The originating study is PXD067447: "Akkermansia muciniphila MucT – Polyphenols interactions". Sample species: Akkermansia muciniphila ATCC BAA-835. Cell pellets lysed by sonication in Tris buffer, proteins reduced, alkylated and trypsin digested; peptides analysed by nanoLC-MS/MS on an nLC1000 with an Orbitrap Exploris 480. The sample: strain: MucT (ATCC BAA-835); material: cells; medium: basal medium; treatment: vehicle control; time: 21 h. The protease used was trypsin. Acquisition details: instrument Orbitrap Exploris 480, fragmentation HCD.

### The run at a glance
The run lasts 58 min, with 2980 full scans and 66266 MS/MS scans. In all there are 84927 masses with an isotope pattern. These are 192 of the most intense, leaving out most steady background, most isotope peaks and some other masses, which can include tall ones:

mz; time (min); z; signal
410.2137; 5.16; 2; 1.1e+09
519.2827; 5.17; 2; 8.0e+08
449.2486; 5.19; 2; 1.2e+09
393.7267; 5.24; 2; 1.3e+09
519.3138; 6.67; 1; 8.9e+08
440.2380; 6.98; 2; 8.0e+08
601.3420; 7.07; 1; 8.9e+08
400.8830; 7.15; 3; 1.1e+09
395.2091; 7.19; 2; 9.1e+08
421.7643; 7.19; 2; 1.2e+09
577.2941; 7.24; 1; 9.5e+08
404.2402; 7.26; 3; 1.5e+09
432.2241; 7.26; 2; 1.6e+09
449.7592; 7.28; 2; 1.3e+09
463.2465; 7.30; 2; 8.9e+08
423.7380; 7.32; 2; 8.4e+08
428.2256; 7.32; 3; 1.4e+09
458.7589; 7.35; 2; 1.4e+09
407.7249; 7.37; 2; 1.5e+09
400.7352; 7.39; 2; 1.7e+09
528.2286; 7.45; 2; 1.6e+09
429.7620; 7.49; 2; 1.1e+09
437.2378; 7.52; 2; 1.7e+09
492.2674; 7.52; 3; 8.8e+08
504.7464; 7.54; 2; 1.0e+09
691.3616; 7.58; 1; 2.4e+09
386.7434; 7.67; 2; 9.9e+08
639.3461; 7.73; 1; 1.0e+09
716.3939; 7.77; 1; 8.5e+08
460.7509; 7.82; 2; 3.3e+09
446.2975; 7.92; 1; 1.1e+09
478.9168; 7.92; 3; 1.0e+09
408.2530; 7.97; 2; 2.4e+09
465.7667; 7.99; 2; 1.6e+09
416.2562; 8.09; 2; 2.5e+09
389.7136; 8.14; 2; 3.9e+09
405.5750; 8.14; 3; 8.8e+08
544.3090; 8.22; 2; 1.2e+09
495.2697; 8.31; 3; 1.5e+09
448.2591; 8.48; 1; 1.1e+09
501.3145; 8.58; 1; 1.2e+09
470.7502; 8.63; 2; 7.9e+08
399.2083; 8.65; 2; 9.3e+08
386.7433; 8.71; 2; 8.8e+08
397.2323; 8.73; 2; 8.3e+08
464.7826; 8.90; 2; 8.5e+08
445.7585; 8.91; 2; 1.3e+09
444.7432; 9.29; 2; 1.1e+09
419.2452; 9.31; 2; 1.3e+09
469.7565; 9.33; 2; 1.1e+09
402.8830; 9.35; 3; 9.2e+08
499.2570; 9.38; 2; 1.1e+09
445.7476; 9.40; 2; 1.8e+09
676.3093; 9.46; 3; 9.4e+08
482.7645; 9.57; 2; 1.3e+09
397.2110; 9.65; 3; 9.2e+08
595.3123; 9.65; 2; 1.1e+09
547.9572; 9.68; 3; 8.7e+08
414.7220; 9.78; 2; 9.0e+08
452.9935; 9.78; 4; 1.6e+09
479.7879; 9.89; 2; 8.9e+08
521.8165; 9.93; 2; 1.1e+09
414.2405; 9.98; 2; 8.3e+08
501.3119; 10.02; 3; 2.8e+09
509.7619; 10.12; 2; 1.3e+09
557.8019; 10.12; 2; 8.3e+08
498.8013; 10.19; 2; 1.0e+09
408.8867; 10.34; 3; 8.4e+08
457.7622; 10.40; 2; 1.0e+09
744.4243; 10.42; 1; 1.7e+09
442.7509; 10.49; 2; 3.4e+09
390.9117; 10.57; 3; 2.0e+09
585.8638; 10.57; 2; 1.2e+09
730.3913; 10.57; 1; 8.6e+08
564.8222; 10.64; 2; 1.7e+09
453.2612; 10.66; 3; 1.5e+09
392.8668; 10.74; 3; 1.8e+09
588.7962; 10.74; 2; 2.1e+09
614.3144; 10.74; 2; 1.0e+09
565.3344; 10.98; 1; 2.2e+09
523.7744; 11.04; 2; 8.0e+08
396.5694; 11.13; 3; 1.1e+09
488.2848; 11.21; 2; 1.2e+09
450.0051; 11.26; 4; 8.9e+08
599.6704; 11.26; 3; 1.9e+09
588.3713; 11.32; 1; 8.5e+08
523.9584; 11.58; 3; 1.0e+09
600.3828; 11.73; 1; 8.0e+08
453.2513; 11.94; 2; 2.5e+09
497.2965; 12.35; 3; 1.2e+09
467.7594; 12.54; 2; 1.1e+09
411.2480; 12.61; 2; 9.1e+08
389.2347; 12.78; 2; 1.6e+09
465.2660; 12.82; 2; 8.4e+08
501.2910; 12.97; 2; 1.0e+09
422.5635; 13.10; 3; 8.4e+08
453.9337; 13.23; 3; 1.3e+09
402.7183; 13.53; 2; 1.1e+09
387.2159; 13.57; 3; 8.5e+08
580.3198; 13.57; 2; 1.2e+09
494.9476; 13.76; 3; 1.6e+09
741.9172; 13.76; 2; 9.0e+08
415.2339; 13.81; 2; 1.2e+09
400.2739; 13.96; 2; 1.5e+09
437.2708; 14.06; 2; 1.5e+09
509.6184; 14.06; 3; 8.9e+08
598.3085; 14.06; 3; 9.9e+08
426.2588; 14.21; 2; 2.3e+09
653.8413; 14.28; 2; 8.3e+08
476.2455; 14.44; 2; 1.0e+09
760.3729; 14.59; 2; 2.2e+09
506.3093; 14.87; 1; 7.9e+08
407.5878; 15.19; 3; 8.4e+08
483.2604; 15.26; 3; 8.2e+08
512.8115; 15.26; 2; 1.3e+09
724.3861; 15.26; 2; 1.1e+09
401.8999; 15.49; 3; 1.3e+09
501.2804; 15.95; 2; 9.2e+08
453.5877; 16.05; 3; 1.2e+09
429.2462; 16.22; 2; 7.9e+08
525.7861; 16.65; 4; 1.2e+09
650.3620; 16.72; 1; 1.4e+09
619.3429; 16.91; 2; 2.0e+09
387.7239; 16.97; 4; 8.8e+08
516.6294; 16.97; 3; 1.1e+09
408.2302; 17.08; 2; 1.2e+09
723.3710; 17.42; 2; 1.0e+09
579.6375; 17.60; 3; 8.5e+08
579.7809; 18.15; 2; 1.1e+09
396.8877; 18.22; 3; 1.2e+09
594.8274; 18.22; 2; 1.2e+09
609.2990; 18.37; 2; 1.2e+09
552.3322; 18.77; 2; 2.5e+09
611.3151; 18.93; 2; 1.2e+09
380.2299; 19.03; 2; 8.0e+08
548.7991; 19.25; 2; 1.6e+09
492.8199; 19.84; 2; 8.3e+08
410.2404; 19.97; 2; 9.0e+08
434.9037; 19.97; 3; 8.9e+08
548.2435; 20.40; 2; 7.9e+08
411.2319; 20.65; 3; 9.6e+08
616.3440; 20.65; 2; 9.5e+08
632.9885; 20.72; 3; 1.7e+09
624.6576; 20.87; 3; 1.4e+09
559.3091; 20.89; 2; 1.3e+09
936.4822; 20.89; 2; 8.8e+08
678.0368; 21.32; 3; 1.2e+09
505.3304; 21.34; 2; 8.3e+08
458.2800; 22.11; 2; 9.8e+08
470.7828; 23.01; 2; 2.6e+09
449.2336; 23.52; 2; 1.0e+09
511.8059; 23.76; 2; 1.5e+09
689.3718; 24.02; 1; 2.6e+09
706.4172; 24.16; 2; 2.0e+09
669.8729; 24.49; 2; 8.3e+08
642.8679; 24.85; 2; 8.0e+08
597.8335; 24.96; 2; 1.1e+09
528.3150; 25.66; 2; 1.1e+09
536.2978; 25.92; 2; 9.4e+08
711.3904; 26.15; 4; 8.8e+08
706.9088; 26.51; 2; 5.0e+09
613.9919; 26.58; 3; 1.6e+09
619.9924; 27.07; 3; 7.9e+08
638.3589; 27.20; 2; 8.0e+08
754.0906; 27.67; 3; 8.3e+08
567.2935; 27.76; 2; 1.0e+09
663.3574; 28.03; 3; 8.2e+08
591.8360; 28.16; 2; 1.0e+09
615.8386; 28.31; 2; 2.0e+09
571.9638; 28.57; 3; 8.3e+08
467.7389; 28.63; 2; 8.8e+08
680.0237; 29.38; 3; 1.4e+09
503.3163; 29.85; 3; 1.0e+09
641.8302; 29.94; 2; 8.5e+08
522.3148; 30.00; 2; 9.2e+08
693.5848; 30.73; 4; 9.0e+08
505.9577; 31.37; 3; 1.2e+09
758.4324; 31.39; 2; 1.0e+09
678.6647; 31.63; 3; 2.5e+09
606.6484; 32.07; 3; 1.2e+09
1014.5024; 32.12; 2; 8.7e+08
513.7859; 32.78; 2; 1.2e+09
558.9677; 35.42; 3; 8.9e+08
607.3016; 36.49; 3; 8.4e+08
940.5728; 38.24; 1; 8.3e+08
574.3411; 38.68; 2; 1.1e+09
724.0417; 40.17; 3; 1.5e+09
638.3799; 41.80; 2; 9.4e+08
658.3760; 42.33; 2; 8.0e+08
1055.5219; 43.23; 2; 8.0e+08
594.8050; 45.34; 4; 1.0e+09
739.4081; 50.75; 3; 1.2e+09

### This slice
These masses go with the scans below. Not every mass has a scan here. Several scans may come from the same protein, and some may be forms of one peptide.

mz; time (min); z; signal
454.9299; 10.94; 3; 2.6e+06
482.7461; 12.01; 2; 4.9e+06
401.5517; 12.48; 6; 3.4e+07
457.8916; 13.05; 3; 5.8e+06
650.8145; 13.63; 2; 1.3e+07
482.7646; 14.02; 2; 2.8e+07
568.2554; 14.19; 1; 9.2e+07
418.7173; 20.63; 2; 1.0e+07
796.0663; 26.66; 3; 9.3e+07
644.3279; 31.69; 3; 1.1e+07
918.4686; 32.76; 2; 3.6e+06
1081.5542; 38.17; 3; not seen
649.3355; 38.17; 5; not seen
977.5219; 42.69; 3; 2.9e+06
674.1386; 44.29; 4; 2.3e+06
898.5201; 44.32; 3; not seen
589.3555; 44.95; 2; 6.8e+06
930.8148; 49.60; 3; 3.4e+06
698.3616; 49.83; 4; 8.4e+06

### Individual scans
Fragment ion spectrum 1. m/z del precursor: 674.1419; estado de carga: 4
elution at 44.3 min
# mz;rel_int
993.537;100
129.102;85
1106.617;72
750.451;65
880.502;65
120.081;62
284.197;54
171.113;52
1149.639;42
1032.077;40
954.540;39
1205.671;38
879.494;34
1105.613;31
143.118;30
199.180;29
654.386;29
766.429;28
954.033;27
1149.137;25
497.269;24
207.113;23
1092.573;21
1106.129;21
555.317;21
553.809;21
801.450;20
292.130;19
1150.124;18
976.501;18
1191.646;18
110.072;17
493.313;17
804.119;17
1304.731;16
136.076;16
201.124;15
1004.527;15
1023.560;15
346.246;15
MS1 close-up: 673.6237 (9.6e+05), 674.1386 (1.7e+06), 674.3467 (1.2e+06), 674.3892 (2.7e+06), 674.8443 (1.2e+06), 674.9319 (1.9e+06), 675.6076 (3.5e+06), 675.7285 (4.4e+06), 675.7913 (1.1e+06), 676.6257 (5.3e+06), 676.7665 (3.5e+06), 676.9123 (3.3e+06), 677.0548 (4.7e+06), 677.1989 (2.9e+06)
Annotated peaks: 346.246 (y3 +AKK), 493.313 (y4 +F), 750.451 (y7 +GSI), 879.494 (y8 +E), 993.537 (y9 +N), 497.269 (y9^2), 1106.617 (y10 +L), 553.809 (y10^2), 1205.671 (y11 +V), 880.502 (y16^2), 954.033 (y17^2 +F), 1032.077 (y19^2 +GV), 1105.613 (y20^2 +F), 1149.137 (y21^2 +S), 766.429 (y21^3), 804.119 (y22^3 +L), 171.113 (b2 +LG), 284.197 (b3 +I), 129.102 (y1-18), 976.501 (y9-17), 1023.560 (y19-17^2), 143.118 (a2), 201.124 (internal LS), 292.130 (internal SFG), 555.317 (internal PKETV), 654.386 (internal PKETVV), 120.081 (Imm-F), 954.540 (y17^2 13C), 1149.639 (y21^2 13C)
Candidate sequences:
  LGILSFGVFPKETVVLNEGSIFAKK (99%)

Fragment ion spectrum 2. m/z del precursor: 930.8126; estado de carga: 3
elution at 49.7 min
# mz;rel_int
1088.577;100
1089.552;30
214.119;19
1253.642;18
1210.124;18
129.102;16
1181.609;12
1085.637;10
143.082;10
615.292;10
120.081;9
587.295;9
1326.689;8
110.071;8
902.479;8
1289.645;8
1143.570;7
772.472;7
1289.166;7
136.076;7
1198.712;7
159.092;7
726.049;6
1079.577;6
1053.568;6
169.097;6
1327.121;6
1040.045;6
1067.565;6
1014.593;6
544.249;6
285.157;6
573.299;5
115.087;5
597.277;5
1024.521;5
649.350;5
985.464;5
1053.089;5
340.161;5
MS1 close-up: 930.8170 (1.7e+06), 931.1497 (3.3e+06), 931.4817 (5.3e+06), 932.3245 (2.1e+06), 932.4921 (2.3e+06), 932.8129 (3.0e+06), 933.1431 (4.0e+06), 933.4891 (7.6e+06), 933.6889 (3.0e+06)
Annotated peaks: 772.472 (y7), 1014.593 (y9 +EL), 1085.637 (y10 +A), 1198.712 (y11 +I), 1040.045 (y18^2), 1088.577 (y19^2 +P), 1181.609 (y20^2 +W), 1210.124 (y21^2 +G), 1253.642 (y22^2 +S), 1289.166 (y23^2 +A), 143.082 (b2 +AA), 214.119 (b3 +A), 285.157 (b4 +A), 615.292 (b7 +SGW), 129.102 (y1-18), 1079.577 (y19-18^2), 597.277 (b7-18), 115.087 (a2), 587.295 (a7), 136.076 (Imm-Y), 159.092 (Imm-W)
Candidate sequences:
  AAAASGWPYEDLCEKIAELSLATPRK (90%)

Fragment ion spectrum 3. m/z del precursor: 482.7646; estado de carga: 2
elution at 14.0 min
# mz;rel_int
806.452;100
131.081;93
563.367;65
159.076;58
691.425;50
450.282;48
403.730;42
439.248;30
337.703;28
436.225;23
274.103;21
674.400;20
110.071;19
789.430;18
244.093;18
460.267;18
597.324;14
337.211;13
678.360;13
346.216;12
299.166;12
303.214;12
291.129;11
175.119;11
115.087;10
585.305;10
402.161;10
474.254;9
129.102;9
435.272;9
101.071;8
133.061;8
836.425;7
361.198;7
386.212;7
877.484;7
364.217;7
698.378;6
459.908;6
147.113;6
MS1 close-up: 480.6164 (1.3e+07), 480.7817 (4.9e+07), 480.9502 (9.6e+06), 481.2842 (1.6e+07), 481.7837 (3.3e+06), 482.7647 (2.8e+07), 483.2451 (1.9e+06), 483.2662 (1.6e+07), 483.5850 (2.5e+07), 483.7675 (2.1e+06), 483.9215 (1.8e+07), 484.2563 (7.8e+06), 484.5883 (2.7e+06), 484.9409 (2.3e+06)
Annotated peaks: 147.113 (y1 +K), 303.214 (y2 +R), 450.282 (y3 +F), 563.367 (y4 +L), 691.425 (y5 +Q), 346.216 (y5^2), 806.452 (y6 +D), 403.730 (y6^2), 877.484 (y7 +A), 439.248 (y7^2), 159.076 (b2 +SA), 274.103 (b3 +D), 402.161 (b4 +Q), 129.102 (y1-18), 674.400 (y5-17), 337.703 (y5-17^2), 789.430 (y6-17), 131.081 (a2), 474.254 (precursor-17^2), 244.093 (internal DQ), 101.071 (Imm-Q)
Candidate sequences:
  SADQLFRK (99%)

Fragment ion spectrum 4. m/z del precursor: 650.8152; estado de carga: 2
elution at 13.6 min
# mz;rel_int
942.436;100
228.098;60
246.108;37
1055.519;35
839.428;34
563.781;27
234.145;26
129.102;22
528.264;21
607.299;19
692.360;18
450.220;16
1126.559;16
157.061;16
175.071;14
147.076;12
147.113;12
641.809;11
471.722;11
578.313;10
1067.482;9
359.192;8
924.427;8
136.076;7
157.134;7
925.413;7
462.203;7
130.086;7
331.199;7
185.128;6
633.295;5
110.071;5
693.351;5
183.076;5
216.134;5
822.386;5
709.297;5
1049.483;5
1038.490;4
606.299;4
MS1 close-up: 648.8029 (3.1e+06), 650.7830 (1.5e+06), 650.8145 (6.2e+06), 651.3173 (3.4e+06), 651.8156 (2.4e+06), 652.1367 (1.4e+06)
Annotated peaks: 147.113 (y1 +K), 234.145 (y2 +S), 450.220 (y4 +SE), 578.313 (y5 +K), 692.360 (y6 +N), 839.428 (y7 +F), 942.436 (y8 +C), 471.722 (y8^2), 1055.519 (y9 +L), 528.264 (y9^2), 1126.559 (y10 +A), 563.781 (y10^2), 607.299 (y11^2 +S), 175.071 (b2 +SS), 246.108 (b3 +A), 359.192 (b4 +L), 462.203 (b5 +C), 1067.482 (b10), 129.102 (y1-18), 130.086 (y1-17), 216.134 (y2-18), 924.427 (y8-18), 925.413 (y8-17), 1038.490 (y9-17), 157.061 (b2-18), 228.098 (b3-18), 147.076 (a2), 331.199 (a4), 641.809 (precursor-18^2), 157.134 (internal AL-28), 185.128 (internal AL)
Candidate sequences:
  SSALCFNKSESK (99%)

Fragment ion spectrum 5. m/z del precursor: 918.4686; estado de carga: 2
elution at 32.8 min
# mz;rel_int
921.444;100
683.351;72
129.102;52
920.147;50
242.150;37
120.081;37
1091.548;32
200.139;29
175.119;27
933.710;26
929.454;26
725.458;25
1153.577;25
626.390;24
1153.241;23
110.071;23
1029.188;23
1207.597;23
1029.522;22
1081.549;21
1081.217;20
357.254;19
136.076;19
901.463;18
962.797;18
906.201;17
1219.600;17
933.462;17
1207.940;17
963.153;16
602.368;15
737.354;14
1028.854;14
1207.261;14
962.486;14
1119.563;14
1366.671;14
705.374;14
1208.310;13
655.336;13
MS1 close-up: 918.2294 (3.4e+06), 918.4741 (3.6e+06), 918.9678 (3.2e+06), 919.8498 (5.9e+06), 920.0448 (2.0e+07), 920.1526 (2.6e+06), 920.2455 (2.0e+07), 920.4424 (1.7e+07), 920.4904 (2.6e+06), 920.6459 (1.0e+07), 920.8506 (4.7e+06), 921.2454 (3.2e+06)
Annotated peaks: 175.119 (y1 +R), 737.354 (y6), 921.444 (y8 +PS), 1091.548 (y10 +GL), 1219.600 (y11 +Q), 1366.671 (y12 +F), 242.150 (b2 +LQ), 120.081 (Imm-F), 136.076 (Imm-Y)
Candidate sequences:
  LQVEFQGLPSPSSYQR (90%)

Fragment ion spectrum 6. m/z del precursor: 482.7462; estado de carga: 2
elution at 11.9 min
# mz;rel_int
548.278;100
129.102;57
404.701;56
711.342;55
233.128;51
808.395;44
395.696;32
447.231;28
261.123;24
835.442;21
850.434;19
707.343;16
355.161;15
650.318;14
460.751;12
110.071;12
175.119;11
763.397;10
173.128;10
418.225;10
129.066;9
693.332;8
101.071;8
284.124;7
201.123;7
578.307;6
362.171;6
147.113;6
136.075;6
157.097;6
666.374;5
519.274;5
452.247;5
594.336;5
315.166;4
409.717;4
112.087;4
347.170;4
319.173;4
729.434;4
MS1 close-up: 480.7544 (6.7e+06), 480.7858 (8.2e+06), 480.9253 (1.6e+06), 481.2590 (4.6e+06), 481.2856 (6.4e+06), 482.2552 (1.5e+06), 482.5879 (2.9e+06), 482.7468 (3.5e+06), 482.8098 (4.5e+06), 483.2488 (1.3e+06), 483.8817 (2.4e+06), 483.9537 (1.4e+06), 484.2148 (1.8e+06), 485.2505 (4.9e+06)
Annotated peaks: 175.119 (y1 +R), 319.173 (y3 +GS), 447.231 (y5 +GA), 548.278 (y6 +T), 711.342 (y7 +Y), 808.395 (y8 +P), 404.701 (y8^2), 157.097 (b2 +GV), 693.332 (y7-18), 347.170 (y7-18^2), 395.696 (y8-18^2), 129.102 (a2), 101.071 (internal GA-28), 129.066 (internal GA), 233.128 (internal PY-28), 261.123 (internal PY), 362.171 (internal PYT), 112.087 (Imm-R-17), 136.075 (Imm-Y)
Candidate sequences:
  GVPYTGAGSR (99%)

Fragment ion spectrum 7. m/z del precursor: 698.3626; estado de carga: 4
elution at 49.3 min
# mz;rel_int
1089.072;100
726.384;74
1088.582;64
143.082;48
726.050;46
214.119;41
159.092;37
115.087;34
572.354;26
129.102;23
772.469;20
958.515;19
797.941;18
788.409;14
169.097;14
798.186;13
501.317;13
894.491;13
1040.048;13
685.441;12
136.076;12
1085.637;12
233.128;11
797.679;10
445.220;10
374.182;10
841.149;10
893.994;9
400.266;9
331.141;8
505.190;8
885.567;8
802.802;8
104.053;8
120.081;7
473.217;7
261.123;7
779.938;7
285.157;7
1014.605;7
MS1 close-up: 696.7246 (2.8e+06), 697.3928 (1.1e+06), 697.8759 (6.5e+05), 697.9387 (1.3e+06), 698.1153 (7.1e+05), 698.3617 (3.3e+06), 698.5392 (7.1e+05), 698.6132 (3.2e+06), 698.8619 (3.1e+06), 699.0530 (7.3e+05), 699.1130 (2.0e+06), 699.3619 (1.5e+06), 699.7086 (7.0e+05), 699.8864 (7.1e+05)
Same neutral mass as scan 2, at another charge and at about the same time. The peaks in common include scan 2's b2, b3, b4, y7, y9, y10, y18^2 and y19^2.
Annotated peaks: 400.266 (y3 +PRK), 501.317 (y4 +T), 572.354 (y5 +A), 685.441 (y6 +L), 772.469 (y7 +S), 885.567 (y8 +L), 1014.605 (y9 +E), 1085.637 (y10 +A), 779.938 (y14^2), 893.994 (y16^2 +DL), 958.515 (y17^2 +E), 1040.048 (y18^2 +Y), 1088.582 (y19^2 +P), 726.050 (y19^3), 143.082 (b2 +AA), 214.119 (b3 +A), 285.157 (b4 +A), 129.102 (y1-18), 115.087 (a2), 233.128 (internal PY-28), 261.123 (internal PY), 331.141 (internal SGW), 136.076 (Imm-Y), 159.092 (Imm-W), 726.384 (y19^3 13C), 894.491 (y16^2 13C)
Candidate sequences:
  AAAASGWPYEDLCEKIAELSLATPRK (99%)

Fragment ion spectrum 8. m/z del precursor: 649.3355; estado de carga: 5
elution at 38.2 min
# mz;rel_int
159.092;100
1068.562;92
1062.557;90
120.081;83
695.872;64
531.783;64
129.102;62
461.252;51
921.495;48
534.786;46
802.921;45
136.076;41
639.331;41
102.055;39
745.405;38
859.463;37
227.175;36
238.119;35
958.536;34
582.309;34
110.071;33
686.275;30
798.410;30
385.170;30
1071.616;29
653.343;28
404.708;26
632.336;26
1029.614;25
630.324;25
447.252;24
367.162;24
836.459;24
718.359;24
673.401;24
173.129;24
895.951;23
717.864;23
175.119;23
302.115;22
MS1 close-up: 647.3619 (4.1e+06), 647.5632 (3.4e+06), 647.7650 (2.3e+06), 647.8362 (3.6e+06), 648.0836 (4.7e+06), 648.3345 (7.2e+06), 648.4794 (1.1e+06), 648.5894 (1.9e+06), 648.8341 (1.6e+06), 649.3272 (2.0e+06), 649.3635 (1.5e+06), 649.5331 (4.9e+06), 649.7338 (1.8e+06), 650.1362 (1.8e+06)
Annotated peaks: 673.401 (y6), 836.459 (y7 +Y), 1062.557 (y9 +PE), 531.783 (y9^2), 582.309 (y10^2 +T), 639.331 (y11^2 +N), 695.872 (y12^2 +L), 745.405 (y13^2 +V), 802.921 (y14^2 +D), 895.951 (y15^2 +W), 404.708 (b7^2), 921.495 (b8 +L), 461.252 (b8^2), 1068.562 (b9 +F), 534.786 (b9^2), 129.102 (y1-18), 630.324 (y11-18^2), 653.343 (b12-18^2), 717.864 (b13-18^2), 302.115 (internal WD), 385.170 (internal PGTE), 686.275 (internal PGTEWD), 102.055 (Imm-E), 110.071 (Imm-H), 120.081 (Imm-F), 136.076 (Imm-Y), 159.092 (Imm-W)
Candidate sequences:
  HISHLYGLFPGTEWDVLNTPEYAEAVRK (90%)
Looks chimeric with: ILIVNLSQLER [z=2] - 175.119 (y1), 227.175 (b2), 632.336 (y5), 859.463 (y7), 958.536 (y8), 1071.616 (y9)

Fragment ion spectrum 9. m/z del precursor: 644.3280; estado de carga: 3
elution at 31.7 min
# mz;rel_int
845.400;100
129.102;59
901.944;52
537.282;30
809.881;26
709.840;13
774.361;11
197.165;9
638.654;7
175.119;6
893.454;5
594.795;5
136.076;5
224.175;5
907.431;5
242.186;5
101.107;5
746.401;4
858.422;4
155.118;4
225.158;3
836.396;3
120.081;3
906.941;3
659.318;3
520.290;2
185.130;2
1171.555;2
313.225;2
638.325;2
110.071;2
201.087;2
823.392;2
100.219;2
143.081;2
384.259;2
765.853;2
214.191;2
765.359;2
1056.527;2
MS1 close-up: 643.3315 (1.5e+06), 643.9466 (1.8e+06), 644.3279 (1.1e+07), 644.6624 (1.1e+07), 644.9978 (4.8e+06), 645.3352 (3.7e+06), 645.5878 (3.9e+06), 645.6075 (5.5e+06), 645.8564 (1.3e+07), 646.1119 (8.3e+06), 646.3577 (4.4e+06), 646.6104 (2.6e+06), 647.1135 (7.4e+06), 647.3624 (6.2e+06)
Annotated peaks: 175.119 (y1 +R), 520.290 (y4 +LMT), 537.282 (y8^2), 594.795 (y9^2 +D), 659.318 (y10^2 +E), 709.840 (y11^2 +T), 774.361 (y12^2 +E), 809.881 (y13^2 +A), 845.400 (y14^2 +A), 901.944 (y15^2 +L), 242.186 (b2 +KL), 313.225 (b3 +A), 384.259 (b4 +A), 858.422 (b8), 746.401 (y6-17), 1056.527 (y8-17), 1171.555 (y9-17), 765.359 (y12-18^2), 765.853 (y12-17^2), 836.396 (y14-18^2), 224.175 (b2-18), 225.158 (b2-17), 101.107 (a1), 214.191 (a2), 638.325 (precursor-18^3), 638.654 (precursor-17^3), 143.081 (internal AA), 185.130 (internal LA), 201.087 (internal AE), 120.081 (Imm-F), 136.076 (Imm-Y)
Candidate sequences:
  KLAAETEDYFSRLMTR (99%)

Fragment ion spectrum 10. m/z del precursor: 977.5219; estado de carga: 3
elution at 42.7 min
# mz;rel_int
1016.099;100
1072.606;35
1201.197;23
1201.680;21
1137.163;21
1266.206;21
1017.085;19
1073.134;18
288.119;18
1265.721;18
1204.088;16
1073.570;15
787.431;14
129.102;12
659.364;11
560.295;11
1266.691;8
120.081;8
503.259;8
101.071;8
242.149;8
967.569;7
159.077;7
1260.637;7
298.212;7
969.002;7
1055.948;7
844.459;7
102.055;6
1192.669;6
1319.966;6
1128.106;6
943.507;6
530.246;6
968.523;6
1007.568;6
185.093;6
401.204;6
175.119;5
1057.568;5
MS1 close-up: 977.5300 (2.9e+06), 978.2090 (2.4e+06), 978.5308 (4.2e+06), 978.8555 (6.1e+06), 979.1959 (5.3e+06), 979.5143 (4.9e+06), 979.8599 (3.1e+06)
Annotated peaks: 175.119 (y1 +R), 1204.088 (y23^2), 1260.637 (y24^2 +L), 298.212 (b3 +IAL), 102.055 (Imm-E)
Candidate sequences:
  IALLLGGPGAEREVSLVSGNSVYDALC[Propionamide]R (30%)

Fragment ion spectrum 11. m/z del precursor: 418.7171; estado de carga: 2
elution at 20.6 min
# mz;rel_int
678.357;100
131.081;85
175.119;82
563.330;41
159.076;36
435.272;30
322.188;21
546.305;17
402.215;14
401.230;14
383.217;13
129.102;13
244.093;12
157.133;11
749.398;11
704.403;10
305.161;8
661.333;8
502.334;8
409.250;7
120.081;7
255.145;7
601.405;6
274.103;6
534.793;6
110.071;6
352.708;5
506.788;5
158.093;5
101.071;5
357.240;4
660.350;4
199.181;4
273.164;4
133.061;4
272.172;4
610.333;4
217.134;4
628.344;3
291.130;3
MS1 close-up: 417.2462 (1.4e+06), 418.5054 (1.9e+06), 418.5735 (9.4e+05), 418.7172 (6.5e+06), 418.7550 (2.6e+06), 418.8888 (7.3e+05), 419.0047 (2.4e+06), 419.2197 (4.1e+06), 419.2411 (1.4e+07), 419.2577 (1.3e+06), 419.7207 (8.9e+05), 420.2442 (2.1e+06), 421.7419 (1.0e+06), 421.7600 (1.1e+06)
Against scan 3, this peptide measures about 128.09 Da lighter. Recurring here: scan 3's b2 and b3. Moved by the same mass: that scan's y2 to 175.119 (y1 here), y3 to 322.188 (y2 here), y4 to 435.272 (y3 here), y5 to 563.330 (y4 here), y6 to 678.357 (y5 here).
Annotated peaks: 175.119 (y1 +R), 322.188 (y2 +F), 435.272 (y3 +L), 563.330 (y4 +Q), 678.357 (y5 +D), 749.398 (y6 +A), 159.076 (b2 +SA), 274.103 (b3 +D), 158.093 (y1-17), 305.161 (y2-17), 546.305 (y4-17), 660.350 (y5-18), 661.333 (y5-17), 131.081 (a2), 244.093 (internal DQ), 101.071 (Imm-Q), 120.081 (Imm-F)
Candidate sequences:
  SADQLFR (99%)

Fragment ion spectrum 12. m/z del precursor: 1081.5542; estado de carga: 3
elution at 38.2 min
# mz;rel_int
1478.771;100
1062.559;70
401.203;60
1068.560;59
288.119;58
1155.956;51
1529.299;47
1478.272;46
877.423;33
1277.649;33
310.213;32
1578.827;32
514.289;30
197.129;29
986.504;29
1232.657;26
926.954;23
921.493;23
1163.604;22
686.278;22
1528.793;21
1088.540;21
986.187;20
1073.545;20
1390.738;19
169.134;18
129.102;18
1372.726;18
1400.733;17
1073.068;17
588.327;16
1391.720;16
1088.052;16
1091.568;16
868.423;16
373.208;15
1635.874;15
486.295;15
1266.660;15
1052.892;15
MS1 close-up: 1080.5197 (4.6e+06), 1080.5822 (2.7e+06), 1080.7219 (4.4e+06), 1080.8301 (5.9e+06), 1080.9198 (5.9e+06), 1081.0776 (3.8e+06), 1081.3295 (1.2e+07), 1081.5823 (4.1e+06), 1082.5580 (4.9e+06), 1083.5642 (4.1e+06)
The same neutral mass as scan 8, at another charge and at about the same time. Recurring here: scan 8's b8, b9 and y9.
Annotated peaks: 1062.559 (y9), 1163.604 (y10 +T), 1277.649 (y11 +N), 1390.738 (y12 +L), 1088.052 (y19^2), 588.327 (b5), 921.493 (b8 +YGL), 1068.560 (b9 +F), 877.423 (b15^2), 926.954 (b16^2 +V), 129.102 (y1-18), 1372.726 (y12-18), 868.423 (b15-18^2), 288.119 (internal GTE), 686.278 (internal PGTEWD)
Candidate sequences:
  HISHLYGLFPGTEWDVLNTPEYAEAVRK (90%)

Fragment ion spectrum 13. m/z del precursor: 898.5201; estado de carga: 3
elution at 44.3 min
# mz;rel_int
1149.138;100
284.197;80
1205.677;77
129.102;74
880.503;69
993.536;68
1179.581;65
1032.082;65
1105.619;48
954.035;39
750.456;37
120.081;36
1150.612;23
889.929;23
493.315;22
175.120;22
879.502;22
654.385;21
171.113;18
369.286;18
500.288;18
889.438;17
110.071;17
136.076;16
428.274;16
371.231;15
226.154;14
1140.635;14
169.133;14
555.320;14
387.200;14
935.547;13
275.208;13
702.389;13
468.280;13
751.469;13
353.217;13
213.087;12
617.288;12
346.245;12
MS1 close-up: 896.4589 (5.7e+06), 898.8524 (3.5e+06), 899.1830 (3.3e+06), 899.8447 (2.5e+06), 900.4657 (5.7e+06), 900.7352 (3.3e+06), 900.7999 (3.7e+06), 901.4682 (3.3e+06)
The same neutral mass as scan 1, in a different charge state and at about the same time. Shared peaks include that scan's y8, y9, y11, y16^2, y17^2, y19^2, y20^2 and y21^2.
Annotated peaks: 275.208 (y2 +KK), 346.245 (y3 +A), 493.315 (y4 +F), 750.456 (y7 +GSI), 879.502 (y8 +E), 993.536 (y9 +N), 1205.677 (y11 +VL), 880.503 (y16^2), 954.035 (y17^2 +F), 1032.082 (y19^2 +GV), 1105.619 (y20^2 +F), 1149.138 (y21^2 +S), 171.113 (b2 +LG), 284.197 (b3 +I), 129.102 (y1-18), 226.154 (internal PK), 371.231 (internal GILS), 654.385 (internal PKETVV), 120.081 (Imm-F)
Candidate sequences:
  LGILSFGVFPKETVVLNEGSIFAKK (99%)

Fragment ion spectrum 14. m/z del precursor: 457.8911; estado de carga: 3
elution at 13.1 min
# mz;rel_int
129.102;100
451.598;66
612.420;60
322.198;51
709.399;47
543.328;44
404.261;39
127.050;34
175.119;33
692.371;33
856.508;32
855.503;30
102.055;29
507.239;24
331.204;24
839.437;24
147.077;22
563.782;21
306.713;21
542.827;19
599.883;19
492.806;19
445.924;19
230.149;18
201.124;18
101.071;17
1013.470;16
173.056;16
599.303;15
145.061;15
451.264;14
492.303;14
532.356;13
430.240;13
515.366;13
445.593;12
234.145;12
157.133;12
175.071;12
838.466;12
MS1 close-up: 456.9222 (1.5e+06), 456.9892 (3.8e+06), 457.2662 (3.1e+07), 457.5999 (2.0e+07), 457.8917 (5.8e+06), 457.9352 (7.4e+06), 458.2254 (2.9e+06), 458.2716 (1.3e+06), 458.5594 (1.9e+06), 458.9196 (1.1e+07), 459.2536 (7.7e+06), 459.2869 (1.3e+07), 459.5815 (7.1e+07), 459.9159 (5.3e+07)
Compared with scan 4, the neutral mass is about 71.04 Da heavier. The peaks in common include that scan's b2, y2 and y7. Shifted by that mass, divided by the ion's charge: scan 4's y8 to 1013.470, y8^2 to 507.239, y9^2 to 563.782, y10^2 to 599.303.
Annotated peaks: 234.145 (y2 +SK), 839.437 (y7), 1013.470 (y8 +C[Propionamide]), 507.239 (y8^2), 563.782 (y9^2 +L), 599.303 (y10^2 +A), 175.071 (b2 +SS), 129.102 (y1-18), 147.077 (a2), 102.055 (Imm-E)
Candidate sequences:
  SSALC[Propionamide]FNKSESK (75%)

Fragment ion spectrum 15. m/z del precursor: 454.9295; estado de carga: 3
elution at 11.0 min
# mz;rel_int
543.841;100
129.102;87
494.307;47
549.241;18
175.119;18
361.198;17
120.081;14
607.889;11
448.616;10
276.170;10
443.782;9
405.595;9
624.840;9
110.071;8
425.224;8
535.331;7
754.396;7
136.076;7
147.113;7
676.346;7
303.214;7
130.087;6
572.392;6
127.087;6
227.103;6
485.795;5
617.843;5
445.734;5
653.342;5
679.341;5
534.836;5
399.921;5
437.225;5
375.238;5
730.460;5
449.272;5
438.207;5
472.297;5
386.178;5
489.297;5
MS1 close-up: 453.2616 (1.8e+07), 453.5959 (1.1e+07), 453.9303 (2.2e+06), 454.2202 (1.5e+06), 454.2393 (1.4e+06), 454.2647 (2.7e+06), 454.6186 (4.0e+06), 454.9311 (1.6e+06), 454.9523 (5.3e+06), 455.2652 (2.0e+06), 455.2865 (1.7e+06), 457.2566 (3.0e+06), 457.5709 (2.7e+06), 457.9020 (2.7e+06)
Annotated peaks: 147.113 (y1 +K), 489.297 (y5), 617.843 (y12^2), 129.102 (y1-18), 130.087 (y1-17), 110.071 (Imm-H)
Candidate sequences:
  KPEAPLTHSLAAK (90%)

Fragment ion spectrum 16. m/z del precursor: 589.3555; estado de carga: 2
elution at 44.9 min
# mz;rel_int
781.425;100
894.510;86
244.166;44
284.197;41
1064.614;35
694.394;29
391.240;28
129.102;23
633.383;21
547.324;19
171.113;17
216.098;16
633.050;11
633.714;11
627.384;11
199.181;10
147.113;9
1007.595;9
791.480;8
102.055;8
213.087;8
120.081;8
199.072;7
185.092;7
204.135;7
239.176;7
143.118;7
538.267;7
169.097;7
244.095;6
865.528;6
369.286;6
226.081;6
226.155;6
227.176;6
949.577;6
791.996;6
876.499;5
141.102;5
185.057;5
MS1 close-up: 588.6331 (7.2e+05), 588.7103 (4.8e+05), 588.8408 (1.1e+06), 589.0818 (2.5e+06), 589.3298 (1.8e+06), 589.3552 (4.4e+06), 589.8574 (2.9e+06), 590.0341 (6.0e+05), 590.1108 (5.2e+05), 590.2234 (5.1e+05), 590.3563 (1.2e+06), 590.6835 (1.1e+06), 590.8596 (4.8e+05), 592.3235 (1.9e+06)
Annotated peaks: 147.113 (y1 +K), 244.166 (y2 +P), 547.324 (y5 +GVF), 694.394 (y6 +F), 781.425 (y7 +S), 894.510 (y8 +L), 1007.595 (y9 +I), 1064.614 (y10 +G), 171.113 (b2 +LG), 284.197 (b3 +I), 129.102 (y1-18), 226.155 (y2-18), 876.499 (y8-18), 143.118 (a2), 199.181 (internal IL-28), 227.176 (internal IL), 120.081 (Imm-F)
Candidate sequences:
  LGILSFGVFPK (99%)

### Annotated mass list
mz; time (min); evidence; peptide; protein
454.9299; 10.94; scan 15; KPEAPLTHSLAAK; Glycoside hydrolase family 95 (B2UM81)
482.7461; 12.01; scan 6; GVPYTGAGSR; ddl
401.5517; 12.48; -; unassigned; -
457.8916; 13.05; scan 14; SSALC[Propionamide]FNKSESK (uncertain); ddl, if the peptide is right
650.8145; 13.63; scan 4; SSALCFNKSESK; ddl
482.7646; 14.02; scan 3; SADQLFRK; Glycoside hydrolase family 95 (B2UM81)
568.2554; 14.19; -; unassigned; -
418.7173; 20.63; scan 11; SADQLFR; Glycoside hydrolase family 95 (B2UM81)
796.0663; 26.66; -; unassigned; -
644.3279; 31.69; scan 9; KLAAETEDYFSRLMTR; Glycoside hydrolase family 95 (B2UM81)
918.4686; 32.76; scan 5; LQVEFQGLPSPSSYQR; Glycoside hydrolase family 95 (B2UM81)
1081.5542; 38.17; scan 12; HISHLYGLFPGTEWDVLNTPEYAEAVRK; Glycoside hydrolase family 95 (B2UM81)
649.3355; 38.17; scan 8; HISHLYGLFPGTEWDVLNTPEYAEAVRK; Glycoside hydrolase family 95 (B2UM81)
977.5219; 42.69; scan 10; IALLLGGPGAEREVSLVSGNSVYDALC[Propionamide]R (only a guess); ddl, if the peptide is right
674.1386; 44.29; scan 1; LGILSFGVFPKETVVLNEGSIFAKK; Glycoside hydrolase family 95 (B2UM81)
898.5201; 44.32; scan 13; LGILSFGVFPKETVVLNEGSIFAKK; Glycoside hydrolase family 95 (B2UM81)
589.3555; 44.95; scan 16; LGILSFGVFPK; Glycoside hydrolase family 95 (B2UM81)
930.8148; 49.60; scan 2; AAAASGWPYEDLCEKIAELSLATPRK; ddl
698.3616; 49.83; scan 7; AAAASGWPYEDLCEKIAELSLATPRK; ddl

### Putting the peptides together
- Scans 1, 3, 5, 8, 9, 11, 12, 13, 15 and 16: 8 peptides of Glycoside hydrolase family 95 (Amuc_0186, B2UM81). These scans cover residues 51-75, 101-108, 126-141, 263-275, 290-305 and 596-623 of its 788 residues.
- Scans 2, 4, 6 and 7: 3 peptides of D-alanine--D-alanine ligase (ddl, B2UPW3). These scans cover residues 84-105 and 286-311 of its 311 residues. Scans 10 and 14 may belong here too.